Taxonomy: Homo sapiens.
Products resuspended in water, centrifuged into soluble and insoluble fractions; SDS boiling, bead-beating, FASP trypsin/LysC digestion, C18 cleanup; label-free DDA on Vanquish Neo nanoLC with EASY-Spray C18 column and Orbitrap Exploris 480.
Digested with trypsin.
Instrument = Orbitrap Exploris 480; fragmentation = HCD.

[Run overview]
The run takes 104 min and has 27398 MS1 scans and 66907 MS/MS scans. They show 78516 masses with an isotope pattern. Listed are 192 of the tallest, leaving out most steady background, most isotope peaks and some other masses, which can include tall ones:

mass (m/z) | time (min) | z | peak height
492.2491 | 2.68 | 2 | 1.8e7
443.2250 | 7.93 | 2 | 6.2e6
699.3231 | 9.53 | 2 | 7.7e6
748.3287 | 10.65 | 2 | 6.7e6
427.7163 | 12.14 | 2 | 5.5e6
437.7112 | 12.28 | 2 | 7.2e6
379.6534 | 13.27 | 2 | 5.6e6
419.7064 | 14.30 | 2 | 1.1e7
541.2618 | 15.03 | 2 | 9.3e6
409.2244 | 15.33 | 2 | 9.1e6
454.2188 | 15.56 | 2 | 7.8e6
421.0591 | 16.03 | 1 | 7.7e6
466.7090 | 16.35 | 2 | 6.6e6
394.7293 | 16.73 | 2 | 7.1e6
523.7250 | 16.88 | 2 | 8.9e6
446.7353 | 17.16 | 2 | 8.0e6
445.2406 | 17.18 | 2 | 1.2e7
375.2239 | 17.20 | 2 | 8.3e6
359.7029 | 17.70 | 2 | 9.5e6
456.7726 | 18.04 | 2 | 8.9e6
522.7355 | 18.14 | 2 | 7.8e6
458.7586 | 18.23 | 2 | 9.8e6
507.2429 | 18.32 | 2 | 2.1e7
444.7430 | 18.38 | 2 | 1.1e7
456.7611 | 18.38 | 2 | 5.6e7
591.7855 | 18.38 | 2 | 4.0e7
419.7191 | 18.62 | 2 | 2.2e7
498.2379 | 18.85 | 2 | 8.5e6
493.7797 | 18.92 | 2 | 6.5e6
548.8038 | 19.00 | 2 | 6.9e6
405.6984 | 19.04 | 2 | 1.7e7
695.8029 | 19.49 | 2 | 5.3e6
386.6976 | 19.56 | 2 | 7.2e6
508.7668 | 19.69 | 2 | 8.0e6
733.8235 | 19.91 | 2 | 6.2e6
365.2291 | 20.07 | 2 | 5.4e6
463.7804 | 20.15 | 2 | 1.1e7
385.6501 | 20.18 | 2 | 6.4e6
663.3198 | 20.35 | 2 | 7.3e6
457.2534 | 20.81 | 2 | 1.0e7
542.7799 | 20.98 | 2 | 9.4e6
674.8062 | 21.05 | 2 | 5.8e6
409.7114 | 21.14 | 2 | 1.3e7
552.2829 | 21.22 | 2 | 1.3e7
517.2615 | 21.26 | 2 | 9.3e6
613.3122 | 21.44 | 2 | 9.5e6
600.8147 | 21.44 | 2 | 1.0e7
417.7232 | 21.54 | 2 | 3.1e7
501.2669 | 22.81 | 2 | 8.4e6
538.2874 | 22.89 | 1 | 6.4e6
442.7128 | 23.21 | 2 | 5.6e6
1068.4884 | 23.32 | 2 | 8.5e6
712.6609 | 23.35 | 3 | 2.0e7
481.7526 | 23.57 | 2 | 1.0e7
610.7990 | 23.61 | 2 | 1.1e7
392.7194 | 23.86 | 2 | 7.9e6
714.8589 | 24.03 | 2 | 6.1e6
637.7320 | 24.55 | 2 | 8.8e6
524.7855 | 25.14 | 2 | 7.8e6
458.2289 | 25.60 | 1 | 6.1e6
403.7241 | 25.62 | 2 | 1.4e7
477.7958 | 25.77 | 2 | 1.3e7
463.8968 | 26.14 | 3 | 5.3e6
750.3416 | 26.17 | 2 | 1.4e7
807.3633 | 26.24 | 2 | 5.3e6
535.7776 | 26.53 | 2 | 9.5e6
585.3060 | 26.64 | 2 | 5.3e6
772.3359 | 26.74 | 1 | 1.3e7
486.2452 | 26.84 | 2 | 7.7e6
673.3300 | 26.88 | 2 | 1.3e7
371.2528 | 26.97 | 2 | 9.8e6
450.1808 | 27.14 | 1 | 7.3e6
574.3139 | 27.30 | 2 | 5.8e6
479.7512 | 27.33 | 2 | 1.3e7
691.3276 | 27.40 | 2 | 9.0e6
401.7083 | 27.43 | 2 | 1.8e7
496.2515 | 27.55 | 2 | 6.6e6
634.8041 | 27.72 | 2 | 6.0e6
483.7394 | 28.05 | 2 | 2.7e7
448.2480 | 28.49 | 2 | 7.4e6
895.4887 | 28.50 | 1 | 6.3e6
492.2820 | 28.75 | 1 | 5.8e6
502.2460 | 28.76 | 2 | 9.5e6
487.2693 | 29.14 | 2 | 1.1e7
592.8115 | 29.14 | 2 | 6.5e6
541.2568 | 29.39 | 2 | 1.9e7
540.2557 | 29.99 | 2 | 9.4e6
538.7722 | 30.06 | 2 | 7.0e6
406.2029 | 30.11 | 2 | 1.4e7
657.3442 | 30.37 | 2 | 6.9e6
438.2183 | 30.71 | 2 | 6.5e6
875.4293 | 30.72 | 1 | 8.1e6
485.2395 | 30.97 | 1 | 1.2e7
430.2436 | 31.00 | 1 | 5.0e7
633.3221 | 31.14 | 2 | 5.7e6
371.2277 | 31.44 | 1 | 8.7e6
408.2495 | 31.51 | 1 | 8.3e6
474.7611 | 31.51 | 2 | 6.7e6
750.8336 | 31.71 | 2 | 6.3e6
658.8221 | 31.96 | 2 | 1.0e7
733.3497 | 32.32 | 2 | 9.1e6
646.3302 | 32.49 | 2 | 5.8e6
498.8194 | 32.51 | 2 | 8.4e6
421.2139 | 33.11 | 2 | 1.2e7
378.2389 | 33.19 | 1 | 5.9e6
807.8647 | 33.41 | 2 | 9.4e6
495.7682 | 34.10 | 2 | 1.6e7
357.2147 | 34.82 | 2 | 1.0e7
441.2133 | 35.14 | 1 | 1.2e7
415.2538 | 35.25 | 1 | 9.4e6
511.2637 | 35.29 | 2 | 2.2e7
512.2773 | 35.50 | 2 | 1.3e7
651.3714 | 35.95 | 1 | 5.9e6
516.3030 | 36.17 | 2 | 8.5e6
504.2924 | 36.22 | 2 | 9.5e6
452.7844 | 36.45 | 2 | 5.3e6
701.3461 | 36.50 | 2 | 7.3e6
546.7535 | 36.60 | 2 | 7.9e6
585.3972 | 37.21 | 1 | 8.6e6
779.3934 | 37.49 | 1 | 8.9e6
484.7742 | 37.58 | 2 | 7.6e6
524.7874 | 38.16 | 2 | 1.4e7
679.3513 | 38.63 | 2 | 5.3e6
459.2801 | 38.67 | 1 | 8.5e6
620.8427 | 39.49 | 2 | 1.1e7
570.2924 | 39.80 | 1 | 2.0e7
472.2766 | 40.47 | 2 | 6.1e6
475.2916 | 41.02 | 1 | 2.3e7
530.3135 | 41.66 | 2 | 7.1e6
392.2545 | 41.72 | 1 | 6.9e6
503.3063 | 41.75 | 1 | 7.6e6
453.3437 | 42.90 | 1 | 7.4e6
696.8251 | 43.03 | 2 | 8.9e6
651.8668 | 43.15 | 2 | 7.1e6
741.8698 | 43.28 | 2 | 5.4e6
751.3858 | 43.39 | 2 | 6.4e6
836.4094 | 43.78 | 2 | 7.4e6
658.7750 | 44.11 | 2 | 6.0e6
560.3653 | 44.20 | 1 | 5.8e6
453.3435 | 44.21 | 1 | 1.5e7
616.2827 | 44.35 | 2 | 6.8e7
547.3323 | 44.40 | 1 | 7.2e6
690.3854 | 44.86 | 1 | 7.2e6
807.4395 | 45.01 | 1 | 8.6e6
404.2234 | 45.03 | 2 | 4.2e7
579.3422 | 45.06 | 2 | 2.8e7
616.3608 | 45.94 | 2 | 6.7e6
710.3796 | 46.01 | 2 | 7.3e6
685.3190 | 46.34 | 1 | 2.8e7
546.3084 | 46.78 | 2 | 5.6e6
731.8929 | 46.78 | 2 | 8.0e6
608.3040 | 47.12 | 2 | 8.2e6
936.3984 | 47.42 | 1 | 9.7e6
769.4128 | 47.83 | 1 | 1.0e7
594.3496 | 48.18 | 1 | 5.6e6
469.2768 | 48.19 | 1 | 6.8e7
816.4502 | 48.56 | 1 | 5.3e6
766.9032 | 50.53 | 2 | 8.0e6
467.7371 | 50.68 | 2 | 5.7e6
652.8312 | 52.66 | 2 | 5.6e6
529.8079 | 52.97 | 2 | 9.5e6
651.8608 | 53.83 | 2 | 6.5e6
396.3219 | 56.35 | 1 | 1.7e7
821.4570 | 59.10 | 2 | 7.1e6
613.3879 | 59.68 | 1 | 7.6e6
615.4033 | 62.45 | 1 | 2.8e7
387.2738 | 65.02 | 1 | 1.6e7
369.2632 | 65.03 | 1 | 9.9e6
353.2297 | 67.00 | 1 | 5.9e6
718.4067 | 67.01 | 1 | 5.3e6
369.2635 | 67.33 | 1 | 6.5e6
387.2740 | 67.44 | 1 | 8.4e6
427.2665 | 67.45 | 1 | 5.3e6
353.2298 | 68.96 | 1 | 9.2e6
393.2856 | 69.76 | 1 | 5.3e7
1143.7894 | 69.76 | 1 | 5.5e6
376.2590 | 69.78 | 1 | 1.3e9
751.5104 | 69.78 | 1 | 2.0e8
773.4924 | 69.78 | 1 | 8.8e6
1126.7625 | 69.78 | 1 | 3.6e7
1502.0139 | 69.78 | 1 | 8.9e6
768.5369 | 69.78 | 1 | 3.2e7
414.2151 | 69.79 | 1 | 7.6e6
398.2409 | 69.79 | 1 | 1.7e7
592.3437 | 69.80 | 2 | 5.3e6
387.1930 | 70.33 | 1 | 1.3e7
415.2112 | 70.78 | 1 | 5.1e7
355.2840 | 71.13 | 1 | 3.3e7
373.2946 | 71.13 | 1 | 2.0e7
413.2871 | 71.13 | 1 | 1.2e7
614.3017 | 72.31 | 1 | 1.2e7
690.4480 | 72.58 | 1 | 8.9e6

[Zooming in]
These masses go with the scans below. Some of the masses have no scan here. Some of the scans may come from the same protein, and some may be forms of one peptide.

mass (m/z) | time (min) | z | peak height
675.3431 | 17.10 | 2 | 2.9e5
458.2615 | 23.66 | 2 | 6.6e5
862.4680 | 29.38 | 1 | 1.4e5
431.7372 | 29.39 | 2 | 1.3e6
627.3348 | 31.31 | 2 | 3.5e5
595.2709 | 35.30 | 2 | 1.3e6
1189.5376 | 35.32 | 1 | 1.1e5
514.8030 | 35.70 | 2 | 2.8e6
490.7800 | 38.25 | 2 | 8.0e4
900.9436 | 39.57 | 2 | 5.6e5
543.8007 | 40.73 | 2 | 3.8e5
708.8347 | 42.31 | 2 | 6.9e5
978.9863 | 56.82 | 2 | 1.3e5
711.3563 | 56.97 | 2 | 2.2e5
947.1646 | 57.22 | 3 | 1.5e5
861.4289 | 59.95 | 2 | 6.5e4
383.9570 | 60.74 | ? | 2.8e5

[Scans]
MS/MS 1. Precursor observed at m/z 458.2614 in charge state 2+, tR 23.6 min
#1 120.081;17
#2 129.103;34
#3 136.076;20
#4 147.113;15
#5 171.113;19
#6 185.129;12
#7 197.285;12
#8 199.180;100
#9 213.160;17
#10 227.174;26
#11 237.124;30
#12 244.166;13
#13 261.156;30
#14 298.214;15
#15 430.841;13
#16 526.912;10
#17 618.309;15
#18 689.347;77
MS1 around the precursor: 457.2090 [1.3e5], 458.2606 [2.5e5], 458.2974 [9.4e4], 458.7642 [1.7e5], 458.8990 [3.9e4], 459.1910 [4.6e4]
Top candidate: IIALDENK
Confidence: very high
Source protein: Maltase-glucoamylase (MGAM, O43451)
Fragment matches: y1 = 147.11, y2 = 261.16, y5 = 618.31, y6 = 689.35, b2 = 227.17, b3 = 298.21, y1-18 = 129.10, a2 = 199.18, internal-IA = 185.13

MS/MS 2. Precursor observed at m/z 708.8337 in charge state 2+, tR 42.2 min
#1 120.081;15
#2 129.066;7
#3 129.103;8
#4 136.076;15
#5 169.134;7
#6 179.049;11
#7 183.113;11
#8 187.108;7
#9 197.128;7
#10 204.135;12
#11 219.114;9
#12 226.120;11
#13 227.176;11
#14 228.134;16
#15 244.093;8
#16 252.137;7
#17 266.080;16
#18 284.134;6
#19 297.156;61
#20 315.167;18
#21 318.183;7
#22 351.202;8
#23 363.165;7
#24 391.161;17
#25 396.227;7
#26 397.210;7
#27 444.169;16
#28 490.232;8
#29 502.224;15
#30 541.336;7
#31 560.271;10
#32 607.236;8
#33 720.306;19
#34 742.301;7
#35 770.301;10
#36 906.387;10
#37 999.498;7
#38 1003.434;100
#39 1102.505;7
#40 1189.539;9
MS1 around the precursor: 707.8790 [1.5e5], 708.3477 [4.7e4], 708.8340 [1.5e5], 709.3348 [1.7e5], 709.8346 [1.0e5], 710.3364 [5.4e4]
Top candidate: GAVSVPWC(cam)YYSK
Confidence: very high
Source protein: Maltase-glucoamylase (MGAM, O43451)
Fragment matches: y3 = 397.21, y4 = 560.27, y5 = 720.31, y6 = 906.39, y7 = 1003.43, y7^2+ = 502.22, y8 = 1102.51, y9 = 1189.54, b2 = 129.07, b3 = 228.13, b4 = 315.17, y1-18 = 129.10, b4-18 = 297.16, b5-18 = 396.23, internal-VP-28 = 169.13, internal-VS = 187.11, internal-VP = 197.13, internal-PWC(cam) = 444.17, internal-PWC(cam)Y = 607.24, internal-PWC(cam)YY = 770.30, Imm-Y = 136.08

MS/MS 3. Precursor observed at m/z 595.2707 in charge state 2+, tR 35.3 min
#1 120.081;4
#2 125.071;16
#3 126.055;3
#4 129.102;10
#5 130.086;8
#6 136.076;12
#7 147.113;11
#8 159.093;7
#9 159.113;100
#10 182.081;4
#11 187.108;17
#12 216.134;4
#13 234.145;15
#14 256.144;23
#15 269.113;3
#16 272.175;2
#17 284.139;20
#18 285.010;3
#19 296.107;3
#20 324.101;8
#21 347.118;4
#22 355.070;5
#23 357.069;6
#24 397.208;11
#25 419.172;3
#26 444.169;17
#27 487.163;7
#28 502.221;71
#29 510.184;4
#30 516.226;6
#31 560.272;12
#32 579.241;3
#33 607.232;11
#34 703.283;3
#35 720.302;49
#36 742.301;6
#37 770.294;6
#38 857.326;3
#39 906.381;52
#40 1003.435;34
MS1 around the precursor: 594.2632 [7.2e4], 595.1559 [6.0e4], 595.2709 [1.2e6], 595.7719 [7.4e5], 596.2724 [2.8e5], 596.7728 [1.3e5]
Against scan 2, the neutral mass is about 227.13 Da lighter. Recurring here: scan 2's y3, y4, y5, y6, y7 and y7^2+.
Top candidate: SVPWC(cam)YYSK
Confidence: very high
Source protein: Maltase-glucoamylase (MGAM, O43451)
Fragment matches: y1 = 147.11, y2 = 234.15, y3 = 397.21, y4 = 560.27, y5 = 720.30, y6 = 906.38, y7 = 1003.44, y7^2+ = 502.22, b2 = 187.11, y1-18 = 129.10, y1-17 = 130.09, y2-18 = 216.13, y5-17 = 703.28, a2 = 159.11, internal-PW-28 = 256.14, internal-PW = 284.14, internal-C(cam)Y-28 = 296.11, internal-C(cam)Y = 324.10, internal-WC(cam) = 347.12, internal-PWC(cam) = 444.17, internal-C(cam)YY = 487.16, internal-WC(cam)Y = 510.18, internal-PWC(cam)Y = 607.23, internal-PWC(cam)YY = 770.29, internal-PWC(cam)YYS = 857.33, Imm-Y = 136.08, Imm-W = 159.09

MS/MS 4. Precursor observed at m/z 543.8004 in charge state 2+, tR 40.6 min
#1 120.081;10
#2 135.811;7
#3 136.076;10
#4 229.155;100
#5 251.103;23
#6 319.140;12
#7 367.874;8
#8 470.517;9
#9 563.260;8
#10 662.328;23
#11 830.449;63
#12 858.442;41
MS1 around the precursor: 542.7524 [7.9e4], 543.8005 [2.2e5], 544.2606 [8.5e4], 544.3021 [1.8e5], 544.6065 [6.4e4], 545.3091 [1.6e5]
Top candidate: NRYEVPVPL
Confidence: moderate
Source protein: Maltase-glucoamylase (MGAM, O43451), if the peptide is right
Fragment matches: y2 = 229.16, b4 = 563.26, b5 = 662.33, b7 = 858.44, a7 = 830.45, Imm-Y = 136.08

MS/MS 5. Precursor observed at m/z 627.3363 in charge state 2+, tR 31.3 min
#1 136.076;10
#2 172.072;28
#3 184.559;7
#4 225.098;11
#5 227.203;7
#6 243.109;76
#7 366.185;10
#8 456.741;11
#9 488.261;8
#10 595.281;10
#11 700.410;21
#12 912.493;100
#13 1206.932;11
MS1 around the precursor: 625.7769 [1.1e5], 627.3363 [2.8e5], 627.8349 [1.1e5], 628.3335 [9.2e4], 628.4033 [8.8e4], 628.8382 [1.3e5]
Top candidate: NGAVPDVLQQGR
Confidence: high
Source protein: Chymotrypsin-like elastase family member 2A (CELA2A, P08217)
Fragment matches: y4 = 488.26, y6 = 700.41, y8 = 912.49, b2 = 172.07, b3 = 243.11, b3-18 = 225.10

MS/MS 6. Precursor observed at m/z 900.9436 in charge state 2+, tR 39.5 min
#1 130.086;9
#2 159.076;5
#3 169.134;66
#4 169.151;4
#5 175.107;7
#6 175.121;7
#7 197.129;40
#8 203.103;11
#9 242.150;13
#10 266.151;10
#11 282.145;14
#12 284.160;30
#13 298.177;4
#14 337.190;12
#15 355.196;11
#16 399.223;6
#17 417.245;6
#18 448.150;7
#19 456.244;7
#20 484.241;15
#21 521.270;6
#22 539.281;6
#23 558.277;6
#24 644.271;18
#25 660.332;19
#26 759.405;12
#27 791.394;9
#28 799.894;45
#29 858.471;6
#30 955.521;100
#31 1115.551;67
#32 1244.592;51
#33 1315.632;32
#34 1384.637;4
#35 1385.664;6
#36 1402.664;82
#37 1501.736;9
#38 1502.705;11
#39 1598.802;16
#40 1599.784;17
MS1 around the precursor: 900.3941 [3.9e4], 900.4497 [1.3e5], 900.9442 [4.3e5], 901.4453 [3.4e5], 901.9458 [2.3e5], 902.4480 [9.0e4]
Top candidate: TTPVSAEC(cam)PVVNELER
Confidence: very high
Source protein: Maltase-glucoamylase (MGAM, O43451)
Fragment matches: y1 = 175.12, y3 = 417.25, y5 = 660.33, y6 = 759.41, y7 = 858.47, y8 = 955.52, y9 = 1115.55, y9^2+ = 558.28, y10 = 1244.59, y11 = 1315.63, y12 = 1402.66, y13 = 1501.74, y14 = 1598.80, y14^2+ = 799.89, b2 = 203.10, b4 = 399.22, b13 = 1384.64, b3-18 = 282.15, b6-18 = 539.28, a2 = 175.11, internal-SA = 159.08, internal-PV-28 = 169.13, internal-PV = 197.13, internal-PVS-18 = 266.15, internal-PVS = 284.16, internal-TPV = 298.18, internal-PVSA = 355.20, internal-SAEC(cam) = 448.15, internal-VNEL = 456.24, internal-PVSAE = 484.24, internal-PVSAEC(cam) = 644.27

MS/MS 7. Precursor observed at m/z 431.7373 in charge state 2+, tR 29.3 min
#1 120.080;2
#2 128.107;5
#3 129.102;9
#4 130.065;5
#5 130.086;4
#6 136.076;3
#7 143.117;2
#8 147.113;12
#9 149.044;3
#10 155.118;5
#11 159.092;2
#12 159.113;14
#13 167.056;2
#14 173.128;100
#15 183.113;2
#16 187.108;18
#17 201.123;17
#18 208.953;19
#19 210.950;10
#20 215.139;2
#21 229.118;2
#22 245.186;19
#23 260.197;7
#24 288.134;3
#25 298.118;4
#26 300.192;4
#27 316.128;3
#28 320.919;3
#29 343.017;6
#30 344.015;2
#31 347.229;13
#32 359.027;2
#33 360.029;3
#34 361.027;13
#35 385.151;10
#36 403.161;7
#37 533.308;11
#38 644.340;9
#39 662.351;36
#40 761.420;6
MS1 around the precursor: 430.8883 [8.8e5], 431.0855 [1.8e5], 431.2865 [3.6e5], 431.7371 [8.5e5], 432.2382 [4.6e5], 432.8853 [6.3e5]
Top candidate: TVEWSIK
Confidence: very high
Source protein: Maltase-glucoamylase (MGAM, O43451)
Fragment matches: y1 = 147.11, y2 = 260.20, y3 = 347.23, y4 = 533.31, y5 = 662.35, y6 = 761.42, b2 = 201.12, y1-18 = 129.10, y1-17 = 130.09, y5-18 = 644.34, b2-18 = 183.11, a2 = 173.13, internal-VE = 229.12, internal-EW-28 = 288.13, internal-EW-18 = 298.12, internal-EW = 316.13, internal-EWS-18 = 385.15, internal-EWS = 403.16, Imm-W = 159.09

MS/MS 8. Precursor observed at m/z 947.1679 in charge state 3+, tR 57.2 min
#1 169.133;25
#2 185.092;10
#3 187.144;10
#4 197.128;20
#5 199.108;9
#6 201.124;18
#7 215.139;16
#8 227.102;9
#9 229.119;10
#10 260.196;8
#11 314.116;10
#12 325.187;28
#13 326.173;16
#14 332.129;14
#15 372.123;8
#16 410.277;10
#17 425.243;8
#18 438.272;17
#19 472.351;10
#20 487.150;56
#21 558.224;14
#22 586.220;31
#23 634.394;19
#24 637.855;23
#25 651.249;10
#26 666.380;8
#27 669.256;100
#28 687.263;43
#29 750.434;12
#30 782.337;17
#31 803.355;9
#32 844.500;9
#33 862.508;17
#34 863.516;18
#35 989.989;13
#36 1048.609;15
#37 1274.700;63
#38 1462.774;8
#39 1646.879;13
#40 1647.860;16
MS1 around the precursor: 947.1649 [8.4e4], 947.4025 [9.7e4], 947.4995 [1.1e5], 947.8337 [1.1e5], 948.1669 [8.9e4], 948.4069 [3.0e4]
Top candidate: EVPVPLNIPSM(ox)PSSTPEGQLYDVLIK
Confidence: very high
Source protein: Maltase-glucoamylase (MGAM, O43451)
Fragment matches: y2 = 260.20, y3^2+ = 187.14, y4 = 472.35, y6 = 750.43, y7 = 863.52, y9 = 1048.61, y11 = 1274.70, y11^2+ = 637.86, y13 = 1462.77, y15 = 1646.88, b2 = 229.12, b3 = 326.17, b4 = 425.24, b8 = 862.51, b8-18 = 844.50, a2 = 201.12, internal-PSM(ox)-18 = 314.12, internal-PLN = 325.19, internal-PSM(ox) = 332.13, internal-PLNI = 438.27, internal-PVPLNI = 634.39

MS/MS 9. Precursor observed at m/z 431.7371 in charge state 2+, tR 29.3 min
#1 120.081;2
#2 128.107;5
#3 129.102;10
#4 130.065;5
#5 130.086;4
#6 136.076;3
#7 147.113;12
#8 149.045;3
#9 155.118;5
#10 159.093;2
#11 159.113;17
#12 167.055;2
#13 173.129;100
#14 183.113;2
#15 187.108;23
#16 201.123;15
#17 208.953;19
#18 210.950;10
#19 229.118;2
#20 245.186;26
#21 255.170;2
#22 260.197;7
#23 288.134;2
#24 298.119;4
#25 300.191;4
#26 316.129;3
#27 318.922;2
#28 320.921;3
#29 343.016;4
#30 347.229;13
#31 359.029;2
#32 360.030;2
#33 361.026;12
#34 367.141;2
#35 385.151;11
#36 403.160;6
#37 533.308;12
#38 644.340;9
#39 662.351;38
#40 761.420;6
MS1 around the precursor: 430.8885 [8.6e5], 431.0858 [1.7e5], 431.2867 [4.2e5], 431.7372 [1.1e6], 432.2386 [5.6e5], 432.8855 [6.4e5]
The same precursor as scan 7 and at about the same time. The peaks in common include scan 7's b2, y1, y2, y3, y4, y5 and y6.
Top candidate: TVEWSIK
Confidence: very high
Source protein: Maltase-glucoamylase (MGAM, O43451)
Fragment matches: y1 = 147.11, y2 = 260.20, y3 = 347.23, y4 = 533.31, y5 = 662.35, y6 = 761.42, b2 = 201.12, y1-18 = 129.10, y1-17 = 130.09, y5-18 = 644.34, b2-18 = 183.11, a2 = 173.13, internal-VE = 229.12, internal-EW-28 = 288.13, internal-EW-18 = 298.12, internal-EW = 316.13, internal-EWS-18 = 385.15, internal-EWS = 403.16, Imm-W = 159.09

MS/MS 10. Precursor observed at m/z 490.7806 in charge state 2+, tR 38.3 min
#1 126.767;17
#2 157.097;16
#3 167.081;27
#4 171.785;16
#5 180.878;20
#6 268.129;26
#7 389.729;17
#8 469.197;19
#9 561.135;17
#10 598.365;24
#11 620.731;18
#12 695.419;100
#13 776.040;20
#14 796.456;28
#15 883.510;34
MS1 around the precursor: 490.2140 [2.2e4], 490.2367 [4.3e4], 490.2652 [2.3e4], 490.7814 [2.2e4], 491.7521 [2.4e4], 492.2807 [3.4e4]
Top candidate: PSTPVNPLR
Confidence: very high
Source protein: Maltase-glucoamylase (MGAM, O43451)
Fragment matches: y5 = 598.37, y6 = 695.42, y7 = 796.46, y8 = 883.51, y7-18^2+ = 389.73, b2-18 = 167.08, b3-18 = 268.13, a2 = 157.10

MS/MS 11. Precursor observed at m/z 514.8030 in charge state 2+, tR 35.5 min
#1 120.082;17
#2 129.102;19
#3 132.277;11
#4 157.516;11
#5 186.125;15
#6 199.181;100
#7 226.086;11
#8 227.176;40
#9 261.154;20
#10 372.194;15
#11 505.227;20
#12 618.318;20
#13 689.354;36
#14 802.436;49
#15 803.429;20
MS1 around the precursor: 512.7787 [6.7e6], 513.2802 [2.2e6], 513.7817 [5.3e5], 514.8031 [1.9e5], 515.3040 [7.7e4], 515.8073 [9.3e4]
Compared with scan 1, the neutral mass is about 113.08 Da heavier. Shared peaks include scan 1's b2, y2, y5 and y6.
Top candidate: LIIALDENK
Confidence: very high
Source protein: Maltase-glucoamylase (MGAM, O43451)
Fragment matches: y2 = 261.15, y4 = 505.23, y5 = 618.32, y6 = 689.35, y7 = 802.44, b2 = 227.18, y1-18 = 129.10, y3-18 = 372.19, a2 = 199.18

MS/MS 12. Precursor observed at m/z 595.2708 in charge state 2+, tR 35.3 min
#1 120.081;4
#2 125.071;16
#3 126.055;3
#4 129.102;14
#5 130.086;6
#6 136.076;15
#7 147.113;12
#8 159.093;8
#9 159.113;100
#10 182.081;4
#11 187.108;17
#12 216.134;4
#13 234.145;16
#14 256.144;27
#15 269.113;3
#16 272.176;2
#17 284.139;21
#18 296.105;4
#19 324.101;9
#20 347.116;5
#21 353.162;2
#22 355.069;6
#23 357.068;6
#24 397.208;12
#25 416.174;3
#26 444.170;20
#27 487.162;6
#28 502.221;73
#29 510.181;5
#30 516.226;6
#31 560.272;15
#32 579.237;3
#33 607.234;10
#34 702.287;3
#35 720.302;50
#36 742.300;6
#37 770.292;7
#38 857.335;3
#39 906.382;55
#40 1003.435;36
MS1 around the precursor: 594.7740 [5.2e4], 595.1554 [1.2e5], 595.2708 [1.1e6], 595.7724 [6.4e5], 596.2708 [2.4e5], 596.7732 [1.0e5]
Same precursor as scan 3 and at about the same time. Shared peaks include scan 3's y1, y2, y3, y4, y5, y6, y7 and y7^2+.
Top candidate: SVPWC(cam)YYSK
Confidence: very high
Source protein: Maltase-glucoamylase (MGAM, O43451)
Fragment matches: y1 = 147.11, y2 = 234.15, y3 = 397.21, y4 = 560.27, y5 = 720.30, y6 = 906.38, y7 = 1003.44, y7^2+ = 502.22, b2 = 187.11, y1-18 = 129.10, y1-17 = 130.09, y2-18 = 216.13, y5-18 = 702.29, a2 = 159.11, internal-PW-28 = 256.14, internal-PW = 284.14, internal-C(cam)Y-28 = 296.11, internal-C(cam)Y = 324.10, internal-WC(cam) = 347.12, internal-PWC(cam) = 444.17, internal-C(cam)YY = 487.16, internal-WC(cam)Y = 510.18, internal-PWC(cam)Y = 607.23, internal-PWC(cam)YY = 770.29, internal-PWC(cam)YYS = 857.34, Imm-Y = 136.08, Imm-W = 159.09

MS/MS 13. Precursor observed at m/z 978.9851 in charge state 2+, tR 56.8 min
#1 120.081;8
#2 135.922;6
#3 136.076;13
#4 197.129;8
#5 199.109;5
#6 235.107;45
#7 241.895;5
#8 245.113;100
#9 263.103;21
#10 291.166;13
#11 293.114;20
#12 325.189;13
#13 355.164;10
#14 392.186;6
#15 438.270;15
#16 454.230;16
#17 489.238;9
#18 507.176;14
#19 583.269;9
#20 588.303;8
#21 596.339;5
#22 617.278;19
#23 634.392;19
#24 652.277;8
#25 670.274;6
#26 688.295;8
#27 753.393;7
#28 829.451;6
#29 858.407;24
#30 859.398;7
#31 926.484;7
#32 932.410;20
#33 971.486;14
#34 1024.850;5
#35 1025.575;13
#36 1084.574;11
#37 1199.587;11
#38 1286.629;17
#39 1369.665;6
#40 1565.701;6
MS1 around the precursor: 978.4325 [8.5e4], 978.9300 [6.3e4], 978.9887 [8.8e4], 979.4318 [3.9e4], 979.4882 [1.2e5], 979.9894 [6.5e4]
Top candidate: YEVPVPLNIPSMPSSTPE
Confidence: high
Source protein: Maltase-glucoamylase (MGAM, O43451)
Fragment matches: y2 = 245.11, y6 = 617.28, y9 = 932.41, y13 = 1369.67, b2 = 293.11, b3 = 392.19, b4 = 489.24, b5 = 588.30, b9 = 1025.58, internal-PLN = 325.19, internal-PLNI = 438.27, internal-PVPLNI = 634.39, Imm-Y = 136.08

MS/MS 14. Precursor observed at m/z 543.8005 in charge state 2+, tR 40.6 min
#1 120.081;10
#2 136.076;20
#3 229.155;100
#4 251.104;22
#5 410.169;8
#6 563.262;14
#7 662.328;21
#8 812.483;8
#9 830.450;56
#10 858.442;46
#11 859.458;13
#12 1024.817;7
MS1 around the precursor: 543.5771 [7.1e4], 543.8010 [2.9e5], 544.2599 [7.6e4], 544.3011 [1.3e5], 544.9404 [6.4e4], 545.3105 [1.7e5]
Top candidate: NRYEVPVPL
Confidence: high
Source protein: Maltase-glucoamylase (MGAM, O43451)
Fragment matches: y2 = 229.16, b4 = 563.26, b5 = 662.33, b7 = 858.44, a7 = 830.45, Imm-Y = 136.08

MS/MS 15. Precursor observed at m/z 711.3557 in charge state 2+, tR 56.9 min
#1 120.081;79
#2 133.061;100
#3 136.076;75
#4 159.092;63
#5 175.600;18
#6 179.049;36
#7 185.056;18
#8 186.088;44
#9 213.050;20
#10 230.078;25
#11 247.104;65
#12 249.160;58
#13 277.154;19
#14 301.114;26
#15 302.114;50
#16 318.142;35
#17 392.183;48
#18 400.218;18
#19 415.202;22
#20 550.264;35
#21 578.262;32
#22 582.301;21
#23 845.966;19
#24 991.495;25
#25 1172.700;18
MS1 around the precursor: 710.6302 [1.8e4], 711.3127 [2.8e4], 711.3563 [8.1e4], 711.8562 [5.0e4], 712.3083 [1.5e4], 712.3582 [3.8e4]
Top candidate: YIDWINSVIANN
Confidence: very high
Source protein: Chymotrypsin-like elastase family member 2A (CELA2A, P08217)
Fragment matches: y1 = 133.06, y2 = 247.10, y3 = 318.14, b2 = 277.15, b3 = 392.18, b4 = 578.26, b8 = 991.50, y2-17 = 230.08, y3-17 = 301.11, a2 = 249.16, a4 = 550.26, internal-AN = 186.09, internal-DW = 302.11, Imm-Y = 136.08, Imm-W = 159.09

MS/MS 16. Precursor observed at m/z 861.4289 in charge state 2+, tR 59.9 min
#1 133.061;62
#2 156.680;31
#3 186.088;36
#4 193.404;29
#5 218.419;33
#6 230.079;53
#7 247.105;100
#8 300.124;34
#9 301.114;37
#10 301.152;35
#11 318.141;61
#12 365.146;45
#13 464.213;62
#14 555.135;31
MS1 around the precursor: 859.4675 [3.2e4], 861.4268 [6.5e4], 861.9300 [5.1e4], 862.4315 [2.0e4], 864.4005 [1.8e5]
Relative to scan 15, the neutral mass is about 300.15 Da heavier. Recurring here: scan 15's y1, y2 and y3.
Top candidate: VSNYIDWINSVIANN
Confidence: high
Source protein: Chymotrypsin-like elastase family member 2A (CELA2A, P08217)
Fragment matches: y1 = 133.06, y2 = 247.11, y3 = 318.14, b3 = 301.15, b4 = 464.21, y2-17 = 230.08, y3-17 = 301.11, internal-AN = 186.09, internal-SNY = 365.15

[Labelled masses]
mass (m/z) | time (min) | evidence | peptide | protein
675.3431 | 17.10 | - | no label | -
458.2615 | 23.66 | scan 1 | IIALDENK | MGAM
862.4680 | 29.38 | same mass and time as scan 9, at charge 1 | TVEWSIK | MGAM
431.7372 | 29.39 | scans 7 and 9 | TVEWSIK | MGAM
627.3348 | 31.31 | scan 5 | NGAVPDVLQQGR | CELA2A
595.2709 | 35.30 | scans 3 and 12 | SVPWC(cam)YYSK | MGAM
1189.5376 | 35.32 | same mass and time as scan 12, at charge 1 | SVPWC(cam)YYSK | MGAM
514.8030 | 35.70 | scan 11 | LIIALDENK | MGAM
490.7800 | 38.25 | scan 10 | PSTPVNPLR | MGAM
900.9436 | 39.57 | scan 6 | TTPVSAEC(cam)PVVNELER | MGAM
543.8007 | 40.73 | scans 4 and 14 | NRYEVPVPL | MGAM
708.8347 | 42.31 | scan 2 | GAVSVPWC(cam)YYSK | MGAM
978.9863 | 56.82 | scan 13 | YEVPVPLNIPSMPSSTPE | MGAM
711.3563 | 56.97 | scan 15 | YIDWINSVIANN | CELA2A
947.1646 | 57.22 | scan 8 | EVPVPLNIPSM(ox)PSSTPEGQLYDVLIK | MGAM
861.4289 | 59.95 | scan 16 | VSNYIDWINSVIANN | CELA2A
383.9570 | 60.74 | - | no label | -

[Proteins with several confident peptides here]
- Scans 1, 2, 3, 6, 7, 8, 9, 10, 11, 12, 13 and 14: 10 peptides of Maltase-glucoamylase (MGAM, O43451). These scans cover residues 83-98, 123-134, 840-848, 951-957, 1031-1039 and 1060-1088 of its 2753 residues. Scan 4 may belong here too.
- Scans 5, 15 and 16: 3 peptides of Chymotrypsin-like elastase family member 2A (CELA2A, P08217). These scans cover residues 166-177 and 255-269 of its 269 residues.